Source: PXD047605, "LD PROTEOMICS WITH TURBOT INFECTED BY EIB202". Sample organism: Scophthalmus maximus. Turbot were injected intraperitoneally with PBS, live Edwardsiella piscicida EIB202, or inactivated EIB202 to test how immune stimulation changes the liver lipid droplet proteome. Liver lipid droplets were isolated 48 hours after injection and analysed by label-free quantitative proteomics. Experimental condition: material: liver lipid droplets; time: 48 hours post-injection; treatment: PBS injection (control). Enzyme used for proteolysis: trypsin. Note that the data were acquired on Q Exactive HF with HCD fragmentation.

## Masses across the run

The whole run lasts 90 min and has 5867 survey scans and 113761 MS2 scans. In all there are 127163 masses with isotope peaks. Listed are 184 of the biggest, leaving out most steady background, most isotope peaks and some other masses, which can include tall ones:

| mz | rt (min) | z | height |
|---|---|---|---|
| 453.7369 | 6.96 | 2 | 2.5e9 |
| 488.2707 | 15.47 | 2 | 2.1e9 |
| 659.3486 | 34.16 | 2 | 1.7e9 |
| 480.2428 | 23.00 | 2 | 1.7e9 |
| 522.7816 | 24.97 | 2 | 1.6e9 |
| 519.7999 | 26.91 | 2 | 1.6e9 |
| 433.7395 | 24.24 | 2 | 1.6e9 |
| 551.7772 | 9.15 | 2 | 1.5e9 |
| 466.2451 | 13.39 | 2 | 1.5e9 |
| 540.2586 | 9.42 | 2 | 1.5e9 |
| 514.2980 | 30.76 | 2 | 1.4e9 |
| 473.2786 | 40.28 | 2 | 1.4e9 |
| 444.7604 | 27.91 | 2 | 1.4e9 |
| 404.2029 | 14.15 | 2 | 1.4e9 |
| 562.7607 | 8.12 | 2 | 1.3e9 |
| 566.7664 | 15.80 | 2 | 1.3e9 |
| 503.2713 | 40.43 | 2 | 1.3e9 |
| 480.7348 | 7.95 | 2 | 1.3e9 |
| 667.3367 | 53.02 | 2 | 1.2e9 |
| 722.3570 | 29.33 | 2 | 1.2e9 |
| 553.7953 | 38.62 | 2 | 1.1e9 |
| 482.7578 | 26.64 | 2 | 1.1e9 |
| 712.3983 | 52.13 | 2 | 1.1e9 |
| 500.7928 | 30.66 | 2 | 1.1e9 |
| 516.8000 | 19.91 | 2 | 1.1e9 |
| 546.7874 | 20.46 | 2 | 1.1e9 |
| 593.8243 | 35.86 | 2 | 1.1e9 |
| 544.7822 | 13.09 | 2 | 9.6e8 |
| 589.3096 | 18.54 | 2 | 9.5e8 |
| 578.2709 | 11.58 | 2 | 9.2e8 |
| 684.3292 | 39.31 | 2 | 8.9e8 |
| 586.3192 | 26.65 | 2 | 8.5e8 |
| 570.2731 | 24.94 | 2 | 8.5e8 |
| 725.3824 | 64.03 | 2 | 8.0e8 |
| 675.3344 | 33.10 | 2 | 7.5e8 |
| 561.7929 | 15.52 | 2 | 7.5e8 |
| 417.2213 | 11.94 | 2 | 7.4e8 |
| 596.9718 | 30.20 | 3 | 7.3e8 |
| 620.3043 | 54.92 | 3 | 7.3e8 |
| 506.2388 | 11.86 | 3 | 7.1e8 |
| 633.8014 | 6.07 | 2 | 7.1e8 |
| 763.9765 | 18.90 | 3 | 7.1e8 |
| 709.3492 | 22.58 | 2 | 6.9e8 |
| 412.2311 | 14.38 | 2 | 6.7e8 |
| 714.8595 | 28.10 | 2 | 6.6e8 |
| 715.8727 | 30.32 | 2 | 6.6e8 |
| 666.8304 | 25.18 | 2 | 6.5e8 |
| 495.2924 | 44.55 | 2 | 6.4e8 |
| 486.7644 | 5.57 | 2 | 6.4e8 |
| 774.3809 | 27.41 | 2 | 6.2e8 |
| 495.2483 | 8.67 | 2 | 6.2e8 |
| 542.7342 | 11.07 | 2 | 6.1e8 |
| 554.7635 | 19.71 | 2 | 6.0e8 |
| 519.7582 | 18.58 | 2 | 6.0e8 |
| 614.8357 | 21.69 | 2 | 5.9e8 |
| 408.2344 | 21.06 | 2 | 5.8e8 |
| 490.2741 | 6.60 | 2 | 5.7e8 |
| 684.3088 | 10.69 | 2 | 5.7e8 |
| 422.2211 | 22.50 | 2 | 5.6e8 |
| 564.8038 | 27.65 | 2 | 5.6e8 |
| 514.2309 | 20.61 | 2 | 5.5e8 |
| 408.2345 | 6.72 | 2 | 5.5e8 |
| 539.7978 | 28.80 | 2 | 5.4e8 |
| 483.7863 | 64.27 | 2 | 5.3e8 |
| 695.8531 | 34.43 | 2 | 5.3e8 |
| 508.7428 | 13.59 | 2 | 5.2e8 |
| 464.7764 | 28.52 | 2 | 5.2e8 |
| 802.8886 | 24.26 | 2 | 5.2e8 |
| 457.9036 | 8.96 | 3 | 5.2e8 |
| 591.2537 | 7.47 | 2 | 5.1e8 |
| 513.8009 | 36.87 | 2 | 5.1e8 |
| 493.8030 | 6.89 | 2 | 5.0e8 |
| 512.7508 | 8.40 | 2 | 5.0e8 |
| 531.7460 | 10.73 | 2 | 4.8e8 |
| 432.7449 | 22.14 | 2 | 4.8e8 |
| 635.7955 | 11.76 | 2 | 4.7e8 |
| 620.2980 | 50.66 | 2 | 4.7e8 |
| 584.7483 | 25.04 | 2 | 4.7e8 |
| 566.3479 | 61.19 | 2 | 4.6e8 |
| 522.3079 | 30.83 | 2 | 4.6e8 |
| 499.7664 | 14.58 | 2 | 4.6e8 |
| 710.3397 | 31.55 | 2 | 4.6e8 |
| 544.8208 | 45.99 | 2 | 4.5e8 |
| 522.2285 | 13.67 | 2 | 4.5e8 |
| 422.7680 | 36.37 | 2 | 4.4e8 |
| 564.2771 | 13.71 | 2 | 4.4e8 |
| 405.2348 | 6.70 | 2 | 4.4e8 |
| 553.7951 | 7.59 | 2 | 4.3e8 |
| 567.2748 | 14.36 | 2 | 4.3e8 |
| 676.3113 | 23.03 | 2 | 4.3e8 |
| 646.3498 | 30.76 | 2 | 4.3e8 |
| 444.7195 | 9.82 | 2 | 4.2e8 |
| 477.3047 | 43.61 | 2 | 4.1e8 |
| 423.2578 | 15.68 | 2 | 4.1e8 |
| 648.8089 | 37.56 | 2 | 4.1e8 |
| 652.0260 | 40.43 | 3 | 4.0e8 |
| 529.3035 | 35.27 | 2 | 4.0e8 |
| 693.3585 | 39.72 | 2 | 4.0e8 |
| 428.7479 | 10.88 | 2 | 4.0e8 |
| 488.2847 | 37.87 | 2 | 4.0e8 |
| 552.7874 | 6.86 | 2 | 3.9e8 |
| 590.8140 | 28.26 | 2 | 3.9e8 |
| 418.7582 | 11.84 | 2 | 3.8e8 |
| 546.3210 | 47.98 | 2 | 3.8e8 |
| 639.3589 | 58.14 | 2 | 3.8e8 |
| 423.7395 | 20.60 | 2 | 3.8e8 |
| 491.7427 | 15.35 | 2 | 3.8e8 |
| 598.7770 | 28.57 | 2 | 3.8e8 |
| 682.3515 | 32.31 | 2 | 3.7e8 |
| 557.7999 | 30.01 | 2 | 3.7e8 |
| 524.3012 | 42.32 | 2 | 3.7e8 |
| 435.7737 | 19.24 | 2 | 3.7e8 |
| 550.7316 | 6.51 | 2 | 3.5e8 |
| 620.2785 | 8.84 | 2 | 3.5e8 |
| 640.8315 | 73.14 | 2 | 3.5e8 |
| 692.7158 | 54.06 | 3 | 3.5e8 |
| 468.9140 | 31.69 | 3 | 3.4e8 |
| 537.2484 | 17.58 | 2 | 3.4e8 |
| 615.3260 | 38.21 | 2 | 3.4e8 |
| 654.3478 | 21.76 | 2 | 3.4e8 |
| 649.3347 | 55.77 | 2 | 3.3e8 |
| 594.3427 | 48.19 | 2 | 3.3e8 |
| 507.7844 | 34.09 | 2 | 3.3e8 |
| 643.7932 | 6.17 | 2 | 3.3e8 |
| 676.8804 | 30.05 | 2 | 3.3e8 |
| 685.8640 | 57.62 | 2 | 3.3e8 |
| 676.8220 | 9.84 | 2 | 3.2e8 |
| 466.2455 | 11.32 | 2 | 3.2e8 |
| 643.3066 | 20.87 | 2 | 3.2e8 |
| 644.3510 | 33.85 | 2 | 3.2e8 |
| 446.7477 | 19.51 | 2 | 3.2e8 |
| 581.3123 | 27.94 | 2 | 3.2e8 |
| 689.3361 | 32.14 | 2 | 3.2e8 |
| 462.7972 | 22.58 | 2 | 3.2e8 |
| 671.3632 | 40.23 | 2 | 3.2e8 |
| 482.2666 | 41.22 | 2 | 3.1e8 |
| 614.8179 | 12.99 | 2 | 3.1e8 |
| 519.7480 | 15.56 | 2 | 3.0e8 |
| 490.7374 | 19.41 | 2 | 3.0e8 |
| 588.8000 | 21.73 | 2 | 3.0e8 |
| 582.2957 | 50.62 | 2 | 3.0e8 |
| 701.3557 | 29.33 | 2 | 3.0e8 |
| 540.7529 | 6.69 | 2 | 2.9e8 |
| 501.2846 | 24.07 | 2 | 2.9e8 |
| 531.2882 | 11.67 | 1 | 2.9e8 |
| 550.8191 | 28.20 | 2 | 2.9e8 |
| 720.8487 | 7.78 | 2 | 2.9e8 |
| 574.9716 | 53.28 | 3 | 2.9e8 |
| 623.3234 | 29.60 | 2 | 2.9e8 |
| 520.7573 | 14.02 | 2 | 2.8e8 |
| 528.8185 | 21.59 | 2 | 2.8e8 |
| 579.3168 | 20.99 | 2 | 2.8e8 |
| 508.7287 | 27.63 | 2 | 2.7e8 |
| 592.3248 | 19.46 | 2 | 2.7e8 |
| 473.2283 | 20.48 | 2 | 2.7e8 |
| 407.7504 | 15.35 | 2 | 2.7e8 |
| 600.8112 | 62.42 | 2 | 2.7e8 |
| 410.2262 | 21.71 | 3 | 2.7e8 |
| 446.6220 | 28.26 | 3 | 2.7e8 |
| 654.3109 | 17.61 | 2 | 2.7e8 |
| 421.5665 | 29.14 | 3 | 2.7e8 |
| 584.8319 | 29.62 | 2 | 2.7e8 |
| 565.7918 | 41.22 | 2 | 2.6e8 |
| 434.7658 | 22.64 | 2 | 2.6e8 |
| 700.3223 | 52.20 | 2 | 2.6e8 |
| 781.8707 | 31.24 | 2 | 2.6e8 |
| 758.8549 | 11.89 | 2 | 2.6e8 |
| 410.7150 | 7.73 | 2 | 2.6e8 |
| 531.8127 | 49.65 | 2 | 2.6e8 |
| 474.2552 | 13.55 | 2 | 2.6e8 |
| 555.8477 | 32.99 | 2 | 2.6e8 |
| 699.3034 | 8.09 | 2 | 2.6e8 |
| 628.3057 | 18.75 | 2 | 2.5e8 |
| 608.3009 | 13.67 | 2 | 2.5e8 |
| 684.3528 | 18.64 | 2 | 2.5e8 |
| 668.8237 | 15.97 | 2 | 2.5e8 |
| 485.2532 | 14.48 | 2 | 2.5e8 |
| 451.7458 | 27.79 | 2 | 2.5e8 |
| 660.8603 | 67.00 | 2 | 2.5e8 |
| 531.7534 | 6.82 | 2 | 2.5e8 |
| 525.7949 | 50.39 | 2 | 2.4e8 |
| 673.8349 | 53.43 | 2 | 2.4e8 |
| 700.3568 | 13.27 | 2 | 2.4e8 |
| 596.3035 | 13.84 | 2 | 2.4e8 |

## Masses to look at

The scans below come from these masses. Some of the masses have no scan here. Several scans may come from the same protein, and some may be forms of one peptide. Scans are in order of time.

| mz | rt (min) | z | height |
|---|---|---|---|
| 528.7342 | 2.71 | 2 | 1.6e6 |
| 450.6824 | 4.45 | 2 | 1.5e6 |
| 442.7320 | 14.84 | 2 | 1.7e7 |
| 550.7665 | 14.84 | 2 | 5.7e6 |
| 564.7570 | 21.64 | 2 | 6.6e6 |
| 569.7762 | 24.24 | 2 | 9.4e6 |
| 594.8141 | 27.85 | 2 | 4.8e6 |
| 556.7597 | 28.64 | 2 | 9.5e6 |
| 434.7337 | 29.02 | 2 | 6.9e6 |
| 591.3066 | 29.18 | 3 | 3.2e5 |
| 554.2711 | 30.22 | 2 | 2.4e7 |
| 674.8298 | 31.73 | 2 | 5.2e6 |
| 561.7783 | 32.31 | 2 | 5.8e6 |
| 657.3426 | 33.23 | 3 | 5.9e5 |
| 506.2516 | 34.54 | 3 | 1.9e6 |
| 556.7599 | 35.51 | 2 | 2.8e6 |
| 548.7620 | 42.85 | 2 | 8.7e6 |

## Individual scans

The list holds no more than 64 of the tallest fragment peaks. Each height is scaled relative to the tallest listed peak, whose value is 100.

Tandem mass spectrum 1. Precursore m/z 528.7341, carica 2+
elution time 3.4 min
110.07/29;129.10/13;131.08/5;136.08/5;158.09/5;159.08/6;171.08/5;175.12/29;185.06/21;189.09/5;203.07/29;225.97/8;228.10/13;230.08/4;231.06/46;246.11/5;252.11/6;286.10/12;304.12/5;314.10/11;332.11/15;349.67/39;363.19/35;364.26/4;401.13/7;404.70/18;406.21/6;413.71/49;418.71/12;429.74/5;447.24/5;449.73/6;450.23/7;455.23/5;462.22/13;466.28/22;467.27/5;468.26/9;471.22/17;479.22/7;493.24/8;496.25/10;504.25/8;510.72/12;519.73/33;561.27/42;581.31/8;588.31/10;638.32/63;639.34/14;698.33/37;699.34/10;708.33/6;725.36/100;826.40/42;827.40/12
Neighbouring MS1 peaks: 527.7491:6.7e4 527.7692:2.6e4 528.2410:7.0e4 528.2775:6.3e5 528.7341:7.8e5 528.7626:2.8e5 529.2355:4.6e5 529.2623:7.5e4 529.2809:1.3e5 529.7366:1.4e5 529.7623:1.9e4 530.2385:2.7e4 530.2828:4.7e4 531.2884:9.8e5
Marked peaks: 136.08 -> immonium Y; 158.09 -> y1-NH3; 171.08 -> int TS-H2O; 175.12 -> y1; 189.09 -> int TS; 203.07 -> a2; 228.10 -> int TSG-H2O; 231.06 -> b2; 246.11 -> int TSG; 304.12 -> a3; 314.10 -> b3-H2O; 332.11 -> b3; 363.19 -> y6++; 401.13 -> b4-H2O; 404.70 -> y7-H2O++; 413.71 -> y7++; 462.22 -> y8-H2O++; 466.28 -> y3; 471.22 -> y8++; 519.73 -> p-H2O++; 581.31 -> y4; 638.32 -> y5; 708.33 -> y6-NH3; 725.36 -> y6; 826.40 -> y7
Suggested sequence: DDTSGDYKR, 99%
From: Annexin (SMAX5B_019011, A0A2U9C6W4)

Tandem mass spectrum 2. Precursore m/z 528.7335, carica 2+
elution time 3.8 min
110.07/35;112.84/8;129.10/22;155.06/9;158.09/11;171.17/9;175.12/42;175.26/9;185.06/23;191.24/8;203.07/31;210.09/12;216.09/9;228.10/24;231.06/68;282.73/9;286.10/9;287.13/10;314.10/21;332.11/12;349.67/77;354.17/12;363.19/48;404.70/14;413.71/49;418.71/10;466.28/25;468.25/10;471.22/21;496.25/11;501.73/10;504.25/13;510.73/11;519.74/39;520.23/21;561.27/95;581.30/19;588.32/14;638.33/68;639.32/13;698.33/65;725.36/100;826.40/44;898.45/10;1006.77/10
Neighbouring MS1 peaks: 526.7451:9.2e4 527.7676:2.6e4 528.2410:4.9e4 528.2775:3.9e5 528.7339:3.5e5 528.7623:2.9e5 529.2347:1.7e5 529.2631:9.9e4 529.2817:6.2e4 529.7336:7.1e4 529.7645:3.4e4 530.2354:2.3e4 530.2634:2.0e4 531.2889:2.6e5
The same precursor as scan 1 and at about the same time. Recurring here: scan 1's y3, y4, y5, y6, y6++, y7, y7++ and y8++.
Marked peaks: 158.09 -> y1-NH3; 175.12 -> y1; 203.07 -> a2; 231.06 -> b2; 314.10 -> b3-H2O; 332.11 -> b3; 354.17 -> y6-H2O++; 363.19 -> y6++; 404.70 -> y7-H2O++; 413.71 -> y7++; 466.28 -> y3; 471.22 -> y8++; 581.30 -> y4; 638.33 -> y5; 725.36 -> y6; 826.40 -> y7
Suggested sequence: DDTSGDYKR, 99%
From: Annexin (SMAX5B_019011, A0A2U9C6W4)

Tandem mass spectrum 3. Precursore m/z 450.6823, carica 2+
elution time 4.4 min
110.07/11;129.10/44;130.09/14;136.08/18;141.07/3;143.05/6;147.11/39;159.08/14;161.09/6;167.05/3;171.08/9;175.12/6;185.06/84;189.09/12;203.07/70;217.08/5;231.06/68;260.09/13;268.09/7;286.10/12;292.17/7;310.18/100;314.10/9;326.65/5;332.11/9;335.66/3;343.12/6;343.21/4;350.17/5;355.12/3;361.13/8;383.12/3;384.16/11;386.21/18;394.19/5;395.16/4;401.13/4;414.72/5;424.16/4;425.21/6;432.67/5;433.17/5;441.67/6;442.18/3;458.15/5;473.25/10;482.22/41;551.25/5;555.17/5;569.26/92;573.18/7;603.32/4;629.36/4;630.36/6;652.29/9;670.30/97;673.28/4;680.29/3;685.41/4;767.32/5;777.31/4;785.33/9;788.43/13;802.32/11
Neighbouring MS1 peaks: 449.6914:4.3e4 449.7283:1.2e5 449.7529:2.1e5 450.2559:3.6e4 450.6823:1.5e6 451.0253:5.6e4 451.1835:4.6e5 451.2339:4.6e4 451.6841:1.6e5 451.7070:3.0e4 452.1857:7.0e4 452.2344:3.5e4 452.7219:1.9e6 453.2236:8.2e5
Against scan 2, the neutral mass is about 156.10 Da lighter. The peaks in common include that scan's b2 and b3. Moved by the same mass: scan 2's y3 to 310.18 (y2 here), y4 to 425.21 (y3 here), y5 to 482.22 (y4 here), y6 to 569.26 (y5 here), y7 to 670.30 (y6 here).
Marked peaks: 129.10 -> y1-H2O; 130.09 -> y1-NH3; 136.08 -> immonium Y; 147.11 -> y1; 161.09 -> int TS-CO; 171.08 -> int TS-H2O; 189.09 -> int TS; 203.07 -> a2; 217.08 -> int DT; 231.06 -> b2; 260.09 -> int SGD; 292.17 -> y2-H2O; 310.18 -> y2; 314.10 -> b3-H2O; 326.65 -> y6-H2O++; 332.11 -> b3; 335.66 -> y6++; 361.13 -> int DTSG; 384.16 -> y7-H2O++; 401.13 -> b4-H2O; 425.21 -> y3; 458.15 -> b5-H2O; 482.22 -> y4; 551.25 -> y5-H2O; 569.26 -> y5; 573.18 -> b6-H2O; 652.29 -> y6-H2O; 670.30 -> y6; 767.32 -> y7-H2O; 785.33 -> y7
Suggested sequence: DDTSGDYK, 99%
From: Annexin (SMAX5B_019011, A0A2U9C6W4)

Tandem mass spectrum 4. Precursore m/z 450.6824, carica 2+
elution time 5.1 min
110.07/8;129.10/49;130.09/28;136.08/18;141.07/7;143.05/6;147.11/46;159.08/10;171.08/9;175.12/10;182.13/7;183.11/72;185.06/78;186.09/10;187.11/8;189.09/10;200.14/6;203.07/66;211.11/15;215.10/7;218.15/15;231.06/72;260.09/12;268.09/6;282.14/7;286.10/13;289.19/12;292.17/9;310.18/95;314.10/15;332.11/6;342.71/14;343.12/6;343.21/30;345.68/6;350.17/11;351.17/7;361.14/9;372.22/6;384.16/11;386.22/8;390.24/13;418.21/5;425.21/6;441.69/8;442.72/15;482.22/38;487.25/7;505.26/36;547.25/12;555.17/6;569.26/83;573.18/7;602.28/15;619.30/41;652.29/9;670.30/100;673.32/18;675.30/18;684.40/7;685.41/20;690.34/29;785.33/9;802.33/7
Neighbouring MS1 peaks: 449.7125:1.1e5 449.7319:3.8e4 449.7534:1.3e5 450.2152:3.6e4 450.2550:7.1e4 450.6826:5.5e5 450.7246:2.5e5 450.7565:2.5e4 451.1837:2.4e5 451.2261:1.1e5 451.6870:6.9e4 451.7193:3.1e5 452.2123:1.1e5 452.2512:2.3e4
Same precursor as scan 3. The peaks in common include scan 3's b3, y1, y2, y3, y4, y5, y6 and y7.
Marked peaks: 129.10 -> y1-H2O; 130.09 -> y1-NH3; 136.08 -> immonium Y; 147.11 -> y1; 171.08 -> int TS-H2O; 189.09 -> int TS; 203.07 -> a2; 231.06 -> b2; 260.09 -> int SGD; 292.17 -> y2-H2O; 310.18 -> y2; 314.10 -> b3-H2O; 332.11 -> b3; 361.14 -> int DTSG; 384.16 -> y7-H2O++; 425.21 -> y3; 482.22 -> y4; 569.26 -> y5; 573.18 -> b6-H2O; 652.29 -> y6-H2O; 670.30 -> y6; 785.33 -> y7
Suggested sequence: DDTSGDYK, 99%
From: Annexin (SMAX5B_019011, A0A2U9C6W4)

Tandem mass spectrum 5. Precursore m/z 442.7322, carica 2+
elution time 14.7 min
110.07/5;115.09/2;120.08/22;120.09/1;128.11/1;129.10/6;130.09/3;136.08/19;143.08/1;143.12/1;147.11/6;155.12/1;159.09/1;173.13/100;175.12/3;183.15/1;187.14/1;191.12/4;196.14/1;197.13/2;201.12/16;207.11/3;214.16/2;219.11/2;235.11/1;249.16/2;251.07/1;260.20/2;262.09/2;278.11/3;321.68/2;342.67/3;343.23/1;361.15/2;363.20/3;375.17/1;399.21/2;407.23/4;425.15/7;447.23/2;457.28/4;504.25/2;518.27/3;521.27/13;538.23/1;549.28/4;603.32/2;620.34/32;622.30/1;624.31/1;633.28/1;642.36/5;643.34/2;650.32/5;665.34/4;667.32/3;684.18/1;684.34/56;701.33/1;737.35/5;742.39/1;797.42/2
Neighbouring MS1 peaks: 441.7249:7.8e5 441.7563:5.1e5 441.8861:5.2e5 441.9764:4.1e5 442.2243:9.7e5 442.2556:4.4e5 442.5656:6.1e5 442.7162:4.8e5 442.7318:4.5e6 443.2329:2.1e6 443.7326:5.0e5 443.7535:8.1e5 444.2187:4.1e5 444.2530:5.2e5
Marked peaks: 129.10 -> y1-H2O; 130.09 -> y1-NH3; 136.08 -> immonium Y; 147.11 -> y1; 173.13 -> a2; 201.12 -> b2; 260.20 -> y2; 262.09 -> int NM[Oxidation]; 278.11 -> int YN; 342.67 -> y5++; 343.23 -> y3-CH4SO; 375.17 -> int NM[Oxidation]I; 399.21 -> y6++; 407.23 -> y3; 425.15 -> int YNM[Oxidation]; 457.28 -> y4-CH4SO; 504.25 -> y4-NH3; 521.27 -> y4; 538.23 -> int LYNM[Oxidation]; 620.34 -> y5-CH4SO; 667.32 -> y5-NH3; 684.34 -> y5; 797.42 -> y6
Suggested sequence: SLYNM[Oxidation]IK, 99%
From: Annexin (SMAX5B_019011, A0A2U9C6W4)

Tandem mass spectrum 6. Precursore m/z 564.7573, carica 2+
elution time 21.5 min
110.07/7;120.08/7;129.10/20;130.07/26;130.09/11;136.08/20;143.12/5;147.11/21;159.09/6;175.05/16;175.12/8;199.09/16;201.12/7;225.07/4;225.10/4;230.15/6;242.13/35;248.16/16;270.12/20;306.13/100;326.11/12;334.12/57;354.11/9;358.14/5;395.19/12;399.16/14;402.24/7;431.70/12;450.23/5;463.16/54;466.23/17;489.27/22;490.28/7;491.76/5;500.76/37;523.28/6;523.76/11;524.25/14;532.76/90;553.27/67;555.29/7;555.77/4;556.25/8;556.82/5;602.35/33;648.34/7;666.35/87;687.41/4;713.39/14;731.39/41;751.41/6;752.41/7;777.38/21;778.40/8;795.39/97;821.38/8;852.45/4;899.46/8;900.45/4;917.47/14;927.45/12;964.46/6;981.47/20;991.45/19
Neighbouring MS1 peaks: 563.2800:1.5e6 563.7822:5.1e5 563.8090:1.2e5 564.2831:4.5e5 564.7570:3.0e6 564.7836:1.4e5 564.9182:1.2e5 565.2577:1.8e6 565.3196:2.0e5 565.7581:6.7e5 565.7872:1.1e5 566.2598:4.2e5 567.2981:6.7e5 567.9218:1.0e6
Marked peaks: 129.10 -> y1-H2O; 130.09 -> y1-NH3; 147.11 -> y1; 159.09 -> immonium W; 201.12 -> int LS; 230.15 -> y2-H2O; 248.16 -> y2; 270.12 -> b2-CH4SO; 306.13 -> a2; 334.12 -> b2; 395.19 -> y3; 399.16 -> b3-CH4SO; 402.24 -> y4-CH4SO; 463.16 -> b3; 466.23 -> y4; 489.27 -> y5-CH4SO; 532.76 -> p-CH4SO++; 553.27 -> y5; 602.35 -> y6-CH4SO; 648.34 -> y6-H2O; 666.35 -> y6; 731.39 -> y7-CH4SO; 777.38 -> y7-H2O; 795.39 -> y7; 917.47 -> y8-CH4SO; 981.47 -> y8
Suggested sequence: M[Oxidation]WELSAM[Oxidation]TK, 99%
From: Annexin (SMAX5B_019011, A0A2U9C6W4)

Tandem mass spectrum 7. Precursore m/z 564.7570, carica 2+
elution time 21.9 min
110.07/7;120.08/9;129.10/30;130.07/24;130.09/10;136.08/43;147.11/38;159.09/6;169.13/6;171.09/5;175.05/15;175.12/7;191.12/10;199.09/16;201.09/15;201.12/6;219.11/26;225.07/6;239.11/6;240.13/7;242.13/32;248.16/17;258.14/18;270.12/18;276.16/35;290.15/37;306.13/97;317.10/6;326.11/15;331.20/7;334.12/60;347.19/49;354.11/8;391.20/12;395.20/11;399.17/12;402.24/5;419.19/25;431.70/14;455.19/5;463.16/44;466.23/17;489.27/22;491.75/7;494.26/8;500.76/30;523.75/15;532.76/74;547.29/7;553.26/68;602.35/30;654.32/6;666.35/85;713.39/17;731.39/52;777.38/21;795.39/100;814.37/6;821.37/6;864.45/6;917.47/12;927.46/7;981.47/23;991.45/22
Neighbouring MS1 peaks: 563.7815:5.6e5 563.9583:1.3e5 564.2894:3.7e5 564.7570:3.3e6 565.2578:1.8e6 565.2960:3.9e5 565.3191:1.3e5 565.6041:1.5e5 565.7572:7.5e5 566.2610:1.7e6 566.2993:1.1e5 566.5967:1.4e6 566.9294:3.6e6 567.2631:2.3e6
The same precursor as scan 6 and at about the same time. Recurring here: scan 6's y1, y2, y3, y4, y5, y6, y7 and y8.
Marked peaks: 129.10 -> y1-H2O; 130.09 -> y1-NH3; 147.11 -> y1; 159.09 -> immonium W; 201.12 -> int LS; 248.16 -> y2; 270.12 -> b2-CH4SO; 306.13 -> a2; 331.20 -> y3-CH4SO; 334.12 -> b2; 395.20 -> y3; 399.17 -> b3-CH4SO; 402.24 -> y4-CH4SO; 463.16 -> b3; 466.23 -> y4; 489.27 -> y5-CH4SO; 532.76 -> p-CH4SO++; 553.26 -> y5; 602.35 -> y6-CH4SO; 666.35 -> y6; 731.39 -> y7-CH4SO; 777.38 -> y7-H2O; 795.39 -> y7; 917.47 -> y8-CH4SO; 981.47 -> y8
Suggested sequence: M[Oxidation]WELSAM[Oxidation]TK, 99%
From: Annexin (SMAX5B_019011, A0A2U9C6W4)

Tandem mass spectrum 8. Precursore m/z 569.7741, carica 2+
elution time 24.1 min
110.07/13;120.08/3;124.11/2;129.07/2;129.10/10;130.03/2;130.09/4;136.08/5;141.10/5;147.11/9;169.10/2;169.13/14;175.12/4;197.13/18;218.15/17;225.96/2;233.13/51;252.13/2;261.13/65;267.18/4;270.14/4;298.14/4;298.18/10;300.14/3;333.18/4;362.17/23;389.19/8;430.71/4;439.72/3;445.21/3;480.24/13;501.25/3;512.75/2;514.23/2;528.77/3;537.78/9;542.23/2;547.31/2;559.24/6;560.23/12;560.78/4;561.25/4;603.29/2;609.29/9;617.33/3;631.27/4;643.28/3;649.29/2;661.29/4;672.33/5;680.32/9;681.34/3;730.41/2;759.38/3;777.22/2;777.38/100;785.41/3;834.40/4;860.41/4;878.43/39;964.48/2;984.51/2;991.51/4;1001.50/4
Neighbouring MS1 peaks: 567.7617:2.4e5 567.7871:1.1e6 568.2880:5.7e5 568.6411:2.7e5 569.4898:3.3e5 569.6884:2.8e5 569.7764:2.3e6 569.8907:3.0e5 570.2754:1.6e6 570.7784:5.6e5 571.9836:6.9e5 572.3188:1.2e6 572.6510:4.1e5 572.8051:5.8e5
Marked peaks: 120.08 -> immonium F; 129.10 -> y1-H2O; 130.09 -> y1-NH3; 141.10 -> int PA-CO; 147.11 -> y1; 169.10 -> int PA; 197.13 -> b2-CH4SO; 218.15 -> y2; 233.13 -> a2; 252.13 -> int TPA-H2O; 261.13 -> b2; 270.14 -> int TPA; 298.14 -> int PAE; 298.18 -> b3-CH4SO; 333.18 -> y3; 362.17 -> b3; 389.19 -> y7++; 430.71 -> y8-H2O++; 439.72 -> y8++; 445.21 -> int PAEF; 480.24 -> y4; 537.78 -> p-CH4SO++; 560.23 -> int PAEFD; 560.78 -> p-H2O++; 609.29 -> y5; 631.27 -> int PAEFDA; 680.32 -> y6; 777.38 -> y7; 860.41 -> y8-H2O; 878.43 -> y8; 991.51 -> y9
Suggested sequence: M[Oxidation]LTPAEFDAK, 99%
From: Annexin (SMAX5B_019011, A0A2U9C6W4)

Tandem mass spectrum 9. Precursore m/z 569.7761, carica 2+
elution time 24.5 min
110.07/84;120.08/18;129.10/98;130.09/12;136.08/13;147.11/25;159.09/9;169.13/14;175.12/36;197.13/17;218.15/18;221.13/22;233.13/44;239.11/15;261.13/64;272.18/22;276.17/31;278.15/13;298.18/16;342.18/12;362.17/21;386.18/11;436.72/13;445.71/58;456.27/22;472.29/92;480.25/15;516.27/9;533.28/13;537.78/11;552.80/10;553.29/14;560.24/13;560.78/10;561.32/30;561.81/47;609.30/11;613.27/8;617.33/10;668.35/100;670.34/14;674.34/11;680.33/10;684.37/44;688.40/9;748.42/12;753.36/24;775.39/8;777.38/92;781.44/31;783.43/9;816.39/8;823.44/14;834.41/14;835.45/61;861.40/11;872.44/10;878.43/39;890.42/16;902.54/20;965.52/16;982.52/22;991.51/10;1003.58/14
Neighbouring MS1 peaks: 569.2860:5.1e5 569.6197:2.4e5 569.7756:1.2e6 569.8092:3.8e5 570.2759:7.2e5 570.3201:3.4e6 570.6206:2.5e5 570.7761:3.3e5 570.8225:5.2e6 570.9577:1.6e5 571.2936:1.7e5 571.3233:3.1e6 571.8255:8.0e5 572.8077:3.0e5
The same precursor as scan 8 and at about the same time. Shared peaks include scan 8's b3, y1, y2, y4, y6, y7, y8 and y9.
Marked peaks: 120.08 -> immonium F; 129.10 -> y1-H2O; 130.09 -> y1-NH3; 147.11 -> y1; 197.13 -> b2-CH4SO; 218.15 -> y2; 233.13 -> a2; 261.13 -> b2; 298.18 -> b3-CH4SO; 362.17 -> b3; 480.25 -> y4; 537.78 -> p-CH4SO++; 560.24 -> int PAEFD; 560.78 -> p-H2O++; 680.33 -> y6; 777.38 -> y7; 861.40 -> y8-NH3; 878.43 -> y8; 991.51 -> y9
Suggested sequence: M[Oxidation]LTPAEFDAK, 99%
From: Annexin (SMAX5B_019011, A0A2U9C6W4)

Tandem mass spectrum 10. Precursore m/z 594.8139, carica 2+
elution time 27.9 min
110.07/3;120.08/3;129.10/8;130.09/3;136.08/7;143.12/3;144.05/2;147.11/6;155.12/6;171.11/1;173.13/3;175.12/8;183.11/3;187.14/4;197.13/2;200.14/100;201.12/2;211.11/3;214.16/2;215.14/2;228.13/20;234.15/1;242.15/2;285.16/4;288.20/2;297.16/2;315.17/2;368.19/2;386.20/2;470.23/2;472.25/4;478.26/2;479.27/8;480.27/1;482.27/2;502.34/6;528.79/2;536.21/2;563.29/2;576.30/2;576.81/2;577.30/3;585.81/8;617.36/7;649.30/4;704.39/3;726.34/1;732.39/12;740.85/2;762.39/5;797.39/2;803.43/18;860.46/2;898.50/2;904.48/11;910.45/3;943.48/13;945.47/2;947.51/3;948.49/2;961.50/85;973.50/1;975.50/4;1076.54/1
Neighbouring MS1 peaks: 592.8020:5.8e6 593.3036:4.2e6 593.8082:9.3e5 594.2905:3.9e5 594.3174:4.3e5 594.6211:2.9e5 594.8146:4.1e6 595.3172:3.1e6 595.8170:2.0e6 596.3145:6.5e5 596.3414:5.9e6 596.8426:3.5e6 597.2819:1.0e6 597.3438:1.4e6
Marked peaks: 143.12 -> int LG-CO; 171.11 -> int LG; 175.12 -> y1; 187.14 -> int TL-CO; 197.13 -> int TL-H2O; 200.14 -> a2; 215.14 -> int TL; 228.13 -> b2; 285.16 -> b3; 288.20 -> y2; 368.19 -> b4-H2O; 386.20 -> b4; 472.25 -> y9-H2O++; 502.34 -> y4; 528.79 -> y10-H2O++; 585.81 -> p-H2O++; 617.36 -> y5; 732.39 -> y6; 803.43 -> y7; 904.48 -> y8; 943.48 -> y9-H2O; 961.50 -> y9
Suggested sequence: [Carbamidomethyl]-GLGTADDTLIR, 50%
From: Annexin (SMAX5B_019011, A0A2U9C6W4), if the peptide is right

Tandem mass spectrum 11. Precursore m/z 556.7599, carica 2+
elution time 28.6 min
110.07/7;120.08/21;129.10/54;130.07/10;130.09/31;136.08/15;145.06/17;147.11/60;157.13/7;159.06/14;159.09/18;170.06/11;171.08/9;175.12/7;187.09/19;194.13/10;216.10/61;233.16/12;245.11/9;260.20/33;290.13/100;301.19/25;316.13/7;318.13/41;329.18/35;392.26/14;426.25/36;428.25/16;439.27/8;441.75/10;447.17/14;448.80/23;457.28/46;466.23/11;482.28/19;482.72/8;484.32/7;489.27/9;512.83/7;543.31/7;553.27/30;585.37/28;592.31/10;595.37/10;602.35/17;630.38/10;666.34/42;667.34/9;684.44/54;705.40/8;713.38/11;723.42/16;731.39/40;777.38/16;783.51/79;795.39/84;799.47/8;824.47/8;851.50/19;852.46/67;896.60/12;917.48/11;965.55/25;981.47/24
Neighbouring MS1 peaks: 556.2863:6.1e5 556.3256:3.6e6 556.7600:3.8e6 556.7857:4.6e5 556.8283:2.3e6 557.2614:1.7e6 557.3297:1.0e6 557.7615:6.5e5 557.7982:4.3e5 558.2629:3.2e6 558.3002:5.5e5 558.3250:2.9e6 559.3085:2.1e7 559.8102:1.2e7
Against scan 7, the neutral mass is about 15.99 Da lighter. Shared peaks include scan 7's y1, y4, y5, y6, y7 and y8. Shifted by that mass: scan 7's b2 to 318.13, b3 to 447.17.
Marked peaks: 129.10 -> y1-H2O; 130.09 -> y1-NH3; 147.11 -> y1; 159.09 -> immonium W; 290.13 -> a2; 318.13 -> b2; 447.17 -> b3; 466.23 -> y4; 482.72 -> y8-NH3++; 489.27 -> y5-CH4SO; 553.27 -> y5; 602.35 -> y6-CH4SO; 666.34 -> y6; 731.39 -> y7-CH4SO; 777.38 -> y7-H2O; 795.39 -> y7; 917.48 -> y8-CH4SO; 981.47 -> y8
Suggested sequence: MWELSAM[Oxidation]TK, 99%
From: Annexin (SMAX5B_019011, A0A2U9C6W4)

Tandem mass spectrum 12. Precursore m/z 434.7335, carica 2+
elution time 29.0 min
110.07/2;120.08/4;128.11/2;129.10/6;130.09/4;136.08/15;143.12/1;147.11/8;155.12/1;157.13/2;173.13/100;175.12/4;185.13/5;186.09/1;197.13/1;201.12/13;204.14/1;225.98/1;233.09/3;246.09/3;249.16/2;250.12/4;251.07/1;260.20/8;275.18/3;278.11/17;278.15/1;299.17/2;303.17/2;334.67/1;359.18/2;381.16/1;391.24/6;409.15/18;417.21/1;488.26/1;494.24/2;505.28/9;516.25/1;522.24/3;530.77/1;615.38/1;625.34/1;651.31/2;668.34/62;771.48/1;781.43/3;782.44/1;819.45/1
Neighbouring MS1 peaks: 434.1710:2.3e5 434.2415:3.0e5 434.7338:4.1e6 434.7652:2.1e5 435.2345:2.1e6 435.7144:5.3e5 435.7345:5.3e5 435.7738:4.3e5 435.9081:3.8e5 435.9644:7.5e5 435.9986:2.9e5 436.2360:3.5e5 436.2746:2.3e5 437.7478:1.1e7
Relative to scan 5, the neutral mass is about 16.00 Da lighter. Shared peaks include that scan's b2, y1 and y2. Shifted by that mass, divided by the ion's charge: scan 5's y3 to 391.24, y4 to 505.28, y5 to 668.34, y5++ to 334.67, y6 to 781.43.
Marked peaks: 129.10 -> y1-H2O; 130.09 -> y1-NH3; 136.08 -> immonium Y; 147.11 -> y1; 173.13 -> a2; 201.12 -> b2; 246.09 -> int NM; 250.12 -> int YN-CO; 260.20 -> y2; 278.11 -> int YN; 334.67 -> y5++; 359.18 -> int NMI; 391.24 -> y3; 409.15 -> int YNM; 488.26 -> y4-NH3; 505.28 -> y4; 522.24 -> int LYNM; 651.31 -> y5-NH3; 668.34 -> y5; 781.43 -> y6
Suggested sequence: SLYNMIK, 99%
From: Annexin (SMAX5B_019011, A0A2U9C6W4)

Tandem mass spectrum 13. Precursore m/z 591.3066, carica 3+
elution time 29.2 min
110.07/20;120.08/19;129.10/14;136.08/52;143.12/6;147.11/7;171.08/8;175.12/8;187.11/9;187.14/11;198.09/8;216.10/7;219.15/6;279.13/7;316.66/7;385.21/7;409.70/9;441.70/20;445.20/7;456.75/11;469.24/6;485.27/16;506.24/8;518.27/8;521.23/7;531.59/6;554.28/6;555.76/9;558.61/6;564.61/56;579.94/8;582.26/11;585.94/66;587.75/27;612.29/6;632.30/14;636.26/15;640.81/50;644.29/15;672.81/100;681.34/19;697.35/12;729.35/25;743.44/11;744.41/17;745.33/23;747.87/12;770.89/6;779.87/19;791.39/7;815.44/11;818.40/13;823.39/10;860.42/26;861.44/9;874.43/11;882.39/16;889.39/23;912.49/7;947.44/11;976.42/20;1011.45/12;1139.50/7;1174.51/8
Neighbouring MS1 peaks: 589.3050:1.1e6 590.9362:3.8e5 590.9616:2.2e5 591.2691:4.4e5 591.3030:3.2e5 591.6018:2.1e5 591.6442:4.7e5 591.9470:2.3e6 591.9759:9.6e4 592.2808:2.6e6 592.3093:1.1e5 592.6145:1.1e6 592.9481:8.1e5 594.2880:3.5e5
Marked peaks: 120.08 -> b2-NH3++; 175.12 -> y1; 456.75 -> y9++; 744.41 -> y7; 815.44 -> y8; 860.42 -> b8; 912.49 -> y9
Suggested sequence: VRPASSFDPAADAQALR, 65%
From: Annexin (SMAX5B_019011, A0A2U9C6W4), if the peptide is right

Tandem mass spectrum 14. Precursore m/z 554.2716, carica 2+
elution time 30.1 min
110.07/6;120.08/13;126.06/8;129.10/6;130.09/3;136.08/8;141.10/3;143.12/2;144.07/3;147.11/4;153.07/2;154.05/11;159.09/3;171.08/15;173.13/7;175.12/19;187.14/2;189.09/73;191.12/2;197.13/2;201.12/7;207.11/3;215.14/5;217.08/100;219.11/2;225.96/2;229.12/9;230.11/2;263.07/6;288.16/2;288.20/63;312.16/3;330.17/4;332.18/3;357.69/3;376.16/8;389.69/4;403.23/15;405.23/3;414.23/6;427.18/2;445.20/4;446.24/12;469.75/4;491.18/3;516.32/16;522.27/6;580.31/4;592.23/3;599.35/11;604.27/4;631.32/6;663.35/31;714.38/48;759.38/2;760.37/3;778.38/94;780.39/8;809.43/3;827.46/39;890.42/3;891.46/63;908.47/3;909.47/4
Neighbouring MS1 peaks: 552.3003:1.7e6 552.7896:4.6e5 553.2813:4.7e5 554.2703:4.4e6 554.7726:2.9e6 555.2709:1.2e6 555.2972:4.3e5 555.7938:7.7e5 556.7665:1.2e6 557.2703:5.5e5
Marked peaks: 175.12 -> y1; 189.09 -> a2; 201.12 -> int ID-CO; 217.08 -> b2; 229.12 -> int ID; 263.07 -> int DM[Oxidation]; 288.20 -> y2; 312.16 -> b3-H2O; 330.17 -> b3; 332.18 -> y5++; 357.69 -> y6-CH4SO++; 376.16 -> int IDM[Oxidation]; 389.69 -> y6++; 403.23 -> y3; 414.23 -> y7-CH4SO++; 427.18 -> b4-H2O; 445.20 -> b4; 446.24 -> y7++; 491.18 -> int DM[Oxidation]LD; 516.32 -> y4; 522.27 -> p-CH4SO++; 592.23 -> b5; 599.35 -> y5-CH4SO; 663.35 -> y5; 714.38 -> y6-CH4SO; 760.37 -> y6-H2O; 778.38 -> y6; 827.46 -> y7-CH4SO; 891.46 -> y7
Suggested sequence: SEIDM[Oxidation]LDIR, 99%
From: Annexin (SMAX5B_019011, A0A2U9C6W4)

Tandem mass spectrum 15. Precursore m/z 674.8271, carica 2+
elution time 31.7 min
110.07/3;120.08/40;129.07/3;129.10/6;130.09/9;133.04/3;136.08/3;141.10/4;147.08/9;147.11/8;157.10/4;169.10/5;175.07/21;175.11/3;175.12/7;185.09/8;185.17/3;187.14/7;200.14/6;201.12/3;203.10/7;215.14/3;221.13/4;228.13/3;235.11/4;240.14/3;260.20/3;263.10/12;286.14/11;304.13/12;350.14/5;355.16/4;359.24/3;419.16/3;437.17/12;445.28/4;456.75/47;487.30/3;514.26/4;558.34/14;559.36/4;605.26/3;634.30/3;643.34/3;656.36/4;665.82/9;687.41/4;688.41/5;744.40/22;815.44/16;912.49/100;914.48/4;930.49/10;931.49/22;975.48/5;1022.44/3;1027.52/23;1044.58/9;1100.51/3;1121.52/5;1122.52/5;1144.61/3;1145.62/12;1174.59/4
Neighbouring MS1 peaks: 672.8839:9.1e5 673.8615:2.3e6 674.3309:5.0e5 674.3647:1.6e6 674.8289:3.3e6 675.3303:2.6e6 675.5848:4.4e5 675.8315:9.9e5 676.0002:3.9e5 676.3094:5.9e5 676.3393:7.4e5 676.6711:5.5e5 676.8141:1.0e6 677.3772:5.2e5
Marked peaks: 120.08 -> immonium F; 141.10 -> int PA-CO; 147.08 -> a2; 169.10 -> int PA; 175.07 -> b2; 175.12 -> y1; 235.11 -> int SF; 240.14 -> int PAA; 263.10 -> int FD; 304.13 -> b3-H2O; 350.14 -> int SFD; 355.16 -> int DPAA; 359.24 -> y3; 419.16 -> b4-H2O; 437.17 -> b4; 456.75 -> y9++; 487.30 -> y4; 514.26 -> y10++; 558.34 -> y5; 605.26 -> b6; 665.82 -> p-H2O++; 744.40 -> y7; 815.44 -> y8; 912.49 -> y9; 1027.52 -> y10; 1174.59 -> y11
Suggested sequence: SSFDPAADAQALR, 99%
From: Annexin (SMAX5B_019011, A0A2U9C6W4)

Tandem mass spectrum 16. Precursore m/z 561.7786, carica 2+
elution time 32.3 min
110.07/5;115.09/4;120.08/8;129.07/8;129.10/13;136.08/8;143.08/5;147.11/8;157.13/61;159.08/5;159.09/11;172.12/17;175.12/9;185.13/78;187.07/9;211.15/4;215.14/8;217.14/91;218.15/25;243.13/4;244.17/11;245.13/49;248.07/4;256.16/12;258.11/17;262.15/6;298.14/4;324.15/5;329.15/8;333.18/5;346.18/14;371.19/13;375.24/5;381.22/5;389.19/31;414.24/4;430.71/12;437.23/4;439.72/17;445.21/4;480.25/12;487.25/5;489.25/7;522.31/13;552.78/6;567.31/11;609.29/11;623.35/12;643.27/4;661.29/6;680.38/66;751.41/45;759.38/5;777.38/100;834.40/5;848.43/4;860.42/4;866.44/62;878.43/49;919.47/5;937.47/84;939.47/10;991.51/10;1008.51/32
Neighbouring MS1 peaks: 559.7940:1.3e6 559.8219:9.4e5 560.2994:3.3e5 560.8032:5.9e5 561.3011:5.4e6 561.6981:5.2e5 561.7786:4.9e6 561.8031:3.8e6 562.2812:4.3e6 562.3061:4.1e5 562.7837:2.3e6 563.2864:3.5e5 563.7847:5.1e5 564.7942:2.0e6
Relative to scan 8, this peptide measures about 15.99 Da lighter. Recurring here: that scan's y3, y4, y5, y7, y7++, y8, y8++ and y9. Shifted by that mass: that scan's b2 to 245.13, b3 to 346.18.
Marked peaks: 120.08 -> immonium F; 129.10 -> y1-H2O; 147.11 -> y1; 217.14 -> a2; 218.15 -> y2; 245.13 -> b2; 298.14 -> int PAE; 333.18 -> y3; 346.18 -> b3; 389.19 -> y7++; 430.71 -> y8-H2O++; 439.72 -> y8++; 445.21 -> int PAEF; 480.25 -> y4; 487.25 -> y9-H2O++; 609.29 -> y5; 759.38 -> y7-H2O; 777.38 -> y7; 860.42 -> y8-H2O; 878.43 -> y8; 991.51 -> y9
Suggested sequence: MLTPAEFDAK, 99%
From: Annexin (SMAX5B_019011, A0A2U9C6W4)

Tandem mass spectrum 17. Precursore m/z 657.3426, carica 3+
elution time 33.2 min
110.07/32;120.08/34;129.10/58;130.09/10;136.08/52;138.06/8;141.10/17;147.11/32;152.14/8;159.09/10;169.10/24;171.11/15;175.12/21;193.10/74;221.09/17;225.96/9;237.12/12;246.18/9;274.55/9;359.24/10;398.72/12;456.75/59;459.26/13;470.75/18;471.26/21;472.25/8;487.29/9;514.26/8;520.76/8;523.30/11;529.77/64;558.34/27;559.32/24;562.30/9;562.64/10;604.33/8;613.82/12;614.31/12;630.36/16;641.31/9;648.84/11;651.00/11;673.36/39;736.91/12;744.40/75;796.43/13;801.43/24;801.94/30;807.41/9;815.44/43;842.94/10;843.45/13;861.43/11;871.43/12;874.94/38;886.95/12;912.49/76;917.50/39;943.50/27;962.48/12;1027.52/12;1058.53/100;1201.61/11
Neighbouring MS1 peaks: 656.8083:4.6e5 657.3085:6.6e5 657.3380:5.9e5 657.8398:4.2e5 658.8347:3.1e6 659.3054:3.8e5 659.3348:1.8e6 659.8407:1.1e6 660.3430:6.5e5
Compared with scan 15, this peptide measures about 621.37 Da heavier. The peaks in common include scan 15's y4, y5, y7, y8, y9, y9++, y10 and y10++. Shifted by that mass: that scan's b2 to 796.43 (b8 here), b4 to 1058.53 (b10 here).
Marked peaks: 120.08 -> immonium F; 141.10 -> int PA-CO; 169.10 -> int PA; 171.11 -> a2; 175.12 -> y1; 359.24 -> y3; 398.72 -> b8++; 456.75 -> y9++; 472.25 -> b9++; 487.29 -> y4; 514.26 -> y10++; 520.76 -> b10-H2O++; 529.77 -> b10++; 558.34 -> y5; 673.36 -> y6; 744.40 -> y7; 796.43 -> b8; 815.44 -> y8; 912.49 -> y9; 943.50 -> b9; 1027.52 -> y10; 1058.53 -> b10
Suggested sequence: PTVRPASSFDPAADAQALR, 99%
From: Annexin (SMAX5B_019011, A0A2U9C6W4)

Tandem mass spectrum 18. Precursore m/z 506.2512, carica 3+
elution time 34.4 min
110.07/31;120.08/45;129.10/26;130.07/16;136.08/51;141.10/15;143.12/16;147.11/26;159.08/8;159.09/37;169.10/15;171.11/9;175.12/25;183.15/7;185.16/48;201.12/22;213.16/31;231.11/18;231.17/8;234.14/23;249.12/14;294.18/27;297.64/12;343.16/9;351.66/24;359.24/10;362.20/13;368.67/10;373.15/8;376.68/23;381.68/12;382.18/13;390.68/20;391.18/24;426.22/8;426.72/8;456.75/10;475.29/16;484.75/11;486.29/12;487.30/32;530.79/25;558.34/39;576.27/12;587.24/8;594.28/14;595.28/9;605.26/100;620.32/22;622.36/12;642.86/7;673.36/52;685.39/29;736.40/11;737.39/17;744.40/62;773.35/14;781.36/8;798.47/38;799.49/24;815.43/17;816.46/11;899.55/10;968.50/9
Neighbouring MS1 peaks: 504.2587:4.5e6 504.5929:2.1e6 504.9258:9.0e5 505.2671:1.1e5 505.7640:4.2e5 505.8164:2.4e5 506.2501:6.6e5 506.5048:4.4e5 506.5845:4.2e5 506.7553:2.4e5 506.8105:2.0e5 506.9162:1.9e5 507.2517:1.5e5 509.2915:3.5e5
Relative to scan 15, the neutral mass is about 168.09 Da heavier. Shared peaks include scan 15's y1, y3, y4, y5, y7, y8 and y9++. Shifted by that mass: scan 15's b2 to 343.16 (b4 here), b4 to 605.26 (b6 here), b6 to 773.35 (b8 here).
Marked peaks: 120.08 -> immonium F; 141.10 -> a2; 169.10 -> b2; 175.12 -> y1; 343.16 -> b4; 359.24 -> y3; 456.75 -> y9++; 487.30 -> y4; 558.34 -> y5; 587.24 -> b6-H2O; 605.26 -> b6; 673.36 -> y6; 744.40 -> y7; 773.35 -> b8; 815.43 -> y8
Suggested sequence: PASSFDPAADAQALR, 99%
From: Annexin (SMAX5B_019011, A0A2U9C6W4)

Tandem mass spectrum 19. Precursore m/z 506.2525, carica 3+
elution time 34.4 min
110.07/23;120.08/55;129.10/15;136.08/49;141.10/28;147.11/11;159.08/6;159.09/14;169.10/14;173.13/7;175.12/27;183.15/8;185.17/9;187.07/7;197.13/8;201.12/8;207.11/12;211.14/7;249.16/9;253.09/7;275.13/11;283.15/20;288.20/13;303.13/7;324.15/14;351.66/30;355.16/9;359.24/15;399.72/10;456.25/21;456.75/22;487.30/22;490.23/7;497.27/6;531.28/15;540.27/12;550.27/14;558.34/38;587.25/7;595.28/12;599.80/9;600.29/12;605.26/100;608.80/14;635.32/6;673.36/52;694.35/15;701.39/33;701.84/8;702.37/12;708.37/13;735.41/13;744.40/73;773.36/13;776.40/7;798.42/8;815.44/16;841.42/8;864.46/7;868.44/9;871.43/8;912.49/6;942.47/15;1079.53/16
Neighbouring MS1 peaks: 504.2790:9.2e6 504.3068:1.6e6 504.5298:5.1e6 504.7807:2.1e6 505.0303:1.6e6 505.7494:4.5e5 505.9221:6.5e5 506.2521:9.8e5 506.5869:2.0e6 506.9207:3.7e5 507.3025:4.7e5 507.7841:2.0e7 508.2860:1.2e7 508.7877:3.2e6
Same precursor as scan 18 and at about the same time. Recurring here: that scan's y1, y3, y4, y5, y6, y7, y8 and y9++.
Marked peaks: 120.08 -> immonium F; 141.10 -> a2; 159.08 -> int AS; 169.10 -> b2; 175.12 -> y1; 187.07 -> int AD; 288.20 -> y2; 355.16 -> int DPAA; 359.24 -> y3; 456.75 -> y9++; 487.30 -> y4; 490.23 -> b5; 558.34 -> y5; 587.25 -> b6-H2O; 605.26 -> b6; 673.36 -> y6; 701.84 -> y14-NH3++; 744.40 -> y7; 773.36 -> b8; 798.42 -> y8-NH3; 815.44 -> y8; 912.49 -> y9
Suggested sequence: PASSFDPAADAQALR, 99%
From: Annexin (SMAX5B_019011, A0A2U9C6W4)

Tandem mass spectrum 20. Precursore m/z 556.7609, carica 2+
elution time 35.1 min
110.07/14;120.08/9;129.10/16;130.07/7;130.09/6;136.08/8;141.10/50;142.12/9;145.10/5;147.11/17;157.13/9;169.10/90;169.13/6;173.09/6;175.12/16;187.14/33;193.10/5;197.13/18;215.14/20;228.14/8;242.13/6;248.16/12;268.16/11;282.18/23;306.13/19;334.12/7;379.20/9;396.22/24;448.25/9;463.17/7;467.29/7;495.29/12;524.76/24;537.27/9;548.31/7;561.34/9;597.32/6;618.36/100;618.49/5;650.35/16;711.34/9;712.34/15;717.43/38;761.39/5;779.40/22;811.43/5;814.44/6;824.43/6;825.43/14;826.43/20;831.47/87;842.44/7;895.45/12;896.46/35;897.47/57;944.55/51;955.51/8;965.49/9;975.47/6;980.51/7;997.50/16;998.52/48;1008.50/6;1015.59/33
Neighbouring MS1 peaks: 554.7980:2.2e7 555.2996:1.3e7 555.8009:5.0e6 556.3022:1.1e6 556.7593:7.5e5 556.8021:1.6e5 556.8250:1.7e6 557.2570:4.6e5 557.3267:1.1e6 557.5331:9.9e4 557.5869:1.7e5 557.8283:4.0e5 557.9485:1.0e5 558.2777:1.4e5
Relative to scan 7, the neutral mass is about 15.99 Da lighter. The peaks in common include scan 7's b2, b3, y1 and y2. Moved by the same mass: scan 7's y3 to 379.20, y5 to 537.27, y6 to 650.35, y7 to 779.40, y8 to 965.49.
Marked peaks: 129.10 -> y1-H2O; 130.09 -> y1-NH3; 147.11 -> y1; 248.16 -> y2; 306.13 -> a2; 334.12 -> b2; 379.20 -> y3; 463.17 -> b3; 524.76 -> p-CH4SO++; 537.27 -> y5; 650.35 -> y6; 761.39 -> y7-H2O; 779.40 -> y7; 965.49 -> y8
Suggested sequence: M[Oxidation]WELSAMTK, 90%
From: Annexin (SMAX5B_019011, A0A2U9C6W4)

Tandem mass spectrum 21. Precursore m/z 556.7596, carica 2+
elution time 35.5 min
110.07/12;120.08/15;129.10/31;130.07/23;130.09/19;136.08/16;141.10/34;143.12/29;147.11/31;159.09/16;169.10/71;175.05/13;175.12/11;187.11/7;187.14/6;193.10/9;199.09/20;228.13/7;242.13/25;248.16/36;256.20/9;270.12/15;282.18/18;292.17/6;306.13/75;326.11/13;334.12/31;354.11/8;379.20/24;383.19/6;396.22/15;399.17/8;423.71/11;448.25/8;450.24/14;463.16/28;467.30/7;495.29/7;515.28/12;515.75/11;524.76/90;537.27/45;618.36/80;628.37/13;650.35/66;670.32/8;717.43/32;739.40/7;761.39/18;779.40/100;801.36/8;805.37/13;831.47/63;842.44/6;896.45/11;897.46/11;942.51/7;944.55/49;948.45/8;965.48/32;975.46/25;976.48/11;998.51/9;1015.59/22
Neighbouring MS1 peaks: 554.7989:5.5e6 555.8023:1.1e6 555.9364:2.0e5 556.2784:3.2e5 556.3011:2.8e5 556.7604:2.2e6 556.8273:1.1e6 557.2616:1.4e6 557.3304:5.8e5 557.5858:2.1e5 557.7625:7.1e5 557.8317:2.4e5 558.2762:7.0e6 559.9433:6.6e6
Same precursor as scan 20 and at about the same time. The peaks in common include that scan's b3, y1, y2, y3, y5, y6, y7 and y8.
Marked peaks: 129.10 -> y1-H2O; 130.09 -> y1-NH3; 147.11 -> y1; 159.09 -> immonium W; 248.16 -> y2; 270.12 -> b2-CH4SO; 306.13 -> a2; 334.12 -> b2; 379.20 -> y3; 399.17 -> b3-CH4SO; 450.24 -> y4; 463.16 -> b3; 524.76 -> p-CH4SO++; 537.27 -> y5; 650.35 -> y6; 670.32 -> b6-CH4SO; 761.39 -> y7-H2O; 779.40 -> y7; 801.36 -> b7-CH4SO; 948.45 -> y8-NH3; 965.48 -> y8
Suggested sequence: M[Oxidation]WELSAMTK, 99%
From: Annexin (SMAX5B_019011, A0A2U9C6W4)

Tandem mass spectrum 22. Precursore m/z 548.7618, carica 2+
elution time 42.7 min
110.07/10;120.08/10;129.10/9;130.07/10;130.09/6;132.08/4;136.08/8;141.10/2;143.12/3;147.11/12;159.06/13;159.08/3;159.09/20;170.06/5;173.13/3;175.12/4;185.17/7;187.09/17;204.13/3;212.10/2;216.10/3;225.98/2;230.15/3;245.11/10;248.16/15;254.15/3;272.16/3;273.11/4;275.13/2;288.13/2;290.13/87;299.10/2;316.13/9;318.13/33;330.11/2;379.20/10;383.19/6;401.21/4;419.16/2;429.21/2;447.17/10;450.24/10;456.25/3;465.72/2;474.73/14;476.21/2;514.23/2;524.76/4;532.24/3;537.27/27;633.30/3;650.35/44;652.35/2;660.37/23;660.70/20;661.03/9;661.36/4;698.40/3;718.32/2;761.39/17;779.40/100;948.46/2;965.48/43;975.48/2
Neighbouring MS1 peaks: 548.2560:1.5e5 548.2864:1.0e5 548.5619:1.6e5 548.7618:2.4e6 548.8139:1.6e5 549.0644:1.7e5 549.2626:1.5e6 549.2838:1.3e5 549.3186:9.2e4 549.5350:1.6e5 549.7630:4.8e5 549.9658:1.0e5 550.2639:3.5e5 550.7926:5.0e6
Relative to scan 21, this peptide measures about 16.00 Da lighter. Shared peaks include that scan's y1, y2, y3, y4, y5, y6, y7 and y8. Shifted by that mass: scan 21's b2 to 318.13, b3 to 447.17.
Marked peaks: 129.10 -> y1-H2O; 130.09 -> y1-NH3; 147.11 -> y1; 159.08 -> int SA; 159.09 -> immonium W; 230.15 -> y2-H2O; 248.16 -> y2; 254.15 -> int LSA-H2O; 272.16 -> int LSA; 288.13 -> int WE-CO; 290.13 -> a2; 316.13 -> int WE; 318.13 -> b2; 379.20 -> y3; 429.21 -> int WEL; 447.17 -> b3; 450.24 -> y4; 474.73 -> y8-NH3++; 537.27 -> y5; 650.35 -> y6; 718.32 -> b6; 761.39 -> y7-H2O; 779.40 -> y7; 965.48 -> y8
Suggested sequence: MWELSAMTK, 99%
From: Annexin (SMAX5B_019011, A0A2U9C6W4)

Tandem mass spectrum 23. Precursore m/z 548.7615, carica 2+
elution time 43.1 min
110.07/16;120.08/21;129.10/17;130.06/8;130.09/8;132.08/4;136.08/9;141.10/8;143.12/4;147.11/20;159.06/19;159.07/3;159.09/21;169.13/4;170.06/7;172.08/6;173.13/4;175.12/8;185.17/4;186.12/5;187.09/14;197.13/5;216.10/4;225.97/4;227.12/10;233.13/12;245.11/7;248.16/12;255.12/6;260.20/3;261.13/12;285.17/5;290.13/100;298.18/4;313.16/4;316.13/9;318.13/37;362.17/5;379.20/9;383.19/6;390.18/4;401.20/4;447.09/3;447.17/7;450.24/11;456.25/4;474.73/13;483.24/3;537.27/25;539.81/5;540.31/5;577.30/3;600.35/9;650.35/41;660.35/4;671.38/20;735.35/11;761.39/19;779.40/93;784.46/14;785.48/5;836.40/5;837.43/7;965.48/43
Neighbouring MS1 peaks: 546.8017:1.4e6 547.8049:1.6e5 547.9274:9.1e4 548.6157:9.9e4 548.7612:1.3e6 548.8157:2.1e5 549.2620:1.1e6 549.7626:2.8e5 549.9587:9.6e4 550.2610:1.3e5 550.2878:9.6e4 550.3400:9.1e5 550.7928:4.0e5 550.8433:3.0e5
The same precursor as scan 22 and at about the same time. Recurring here: that scan's y1, y2, y3, y4, y5, y6, y7 and y8.
Marked peaks: 129.10 -> y1-H2O; 130.09 -> y1-NH3; 147.11 -> y1; 159.07 -> int SA; 159.09 -> immonium W; 248.16 -> y2; 290.13 -> a2; 316.13 -> int WE; 318.13 -> b2; 362.17 -> y3-NH3; 379.20 -> y3; 401.20 -> int ELSA; 447.17 -> b3; 450.24 -> y4; 474.73 -> y8-NH3++; 483.24 -> y8++; 537.27 -> y5; 650.35 -> y6; 761.39 -> y7-H2O; 779.40 -> y7; 965.48 -> y8
Suggested sequence: MWELSAMTK, 99%
From: Annexin (SMAX5B_019011, A0A2U9C6W4)

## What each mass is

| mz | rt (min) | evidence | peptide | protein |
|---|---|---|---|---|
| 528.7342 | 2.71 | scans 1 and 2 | DDTSGDYKR | Annexin (A0A2U9C6W4) |
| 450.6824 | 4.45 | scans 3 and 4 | DDTSGDYK | Annexin (A0A2U9C6W4) |
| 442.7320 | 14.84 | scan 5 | SLYNM[Oxidation]IK | Annexin (A0A2U9C6W4) |
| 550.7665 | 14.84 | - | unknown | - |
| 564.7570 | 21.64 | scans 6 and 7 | M[Oxidation]WELSAM[Oxidation]TK | Annexin (A0A2U9C6W4) |
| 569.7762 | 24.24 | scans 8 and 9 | M[Oxidation]LTPAEFDAK | Annexin (A0A2U9C6W4) |
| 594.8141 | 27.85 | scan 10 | [Carbamidomethyl]-GLGTADDTLIR (uncertain) | Annexin (A0A2U9C6W4), if the peptide is right |
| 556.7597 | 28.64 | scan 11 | MWELSAM[Oxidation]TK | Annexin (A0A2U9C6W4) |
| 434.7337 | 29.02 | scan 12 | SLYNMIK | Annexin (A0A2U9C6W4) |
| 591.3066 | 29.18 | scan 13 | VRPASSFDPAADAQALR (uncertain) | Annexin (A0A2U9C6W4), if the peptide is right |
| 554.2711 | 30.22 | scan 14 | SEIDM[Oxidation]LDIR | Annexin (A0A2U9C6W4) |
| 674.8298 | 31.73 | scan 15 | SSFDPAADAQALR | Annexin (A0A2U9C6W4) |
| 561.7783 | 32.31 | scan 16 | MLTPAEFDAK | Annexin (A0A2U9C6W4) |
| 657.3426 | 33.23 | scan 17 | PTVRPASSFDPAADAQALR | Annexin (A0A2U9C6W4) |
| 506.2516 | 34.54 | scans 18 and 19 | PASSFDPAADAQALR | Annexin (A0A2U9C6W4) |
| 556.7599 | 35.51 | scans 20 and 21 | M[Oxidation]WELSAMTK | Annexin (A0A2U9C6W4) |
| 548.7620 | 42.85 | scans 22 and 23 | MWELSAMTK | Annexin (A0A2U9C6W4) |

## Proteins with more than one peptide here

- Scans 1, 2, 3, 4, 5, 6, 7, 8, 9, 11, 12, 14, 15, 16, 17, 18, 19, 20, 21, 22 and 23: 9 peptides of Annexin (SMAX5B_019011, A0A2U9C6W4). These scans cover residues 275-283, 293-308, 335-343, 348-366 and 426-435 of its 660 residues. Scans 10 and 13 may belong here too.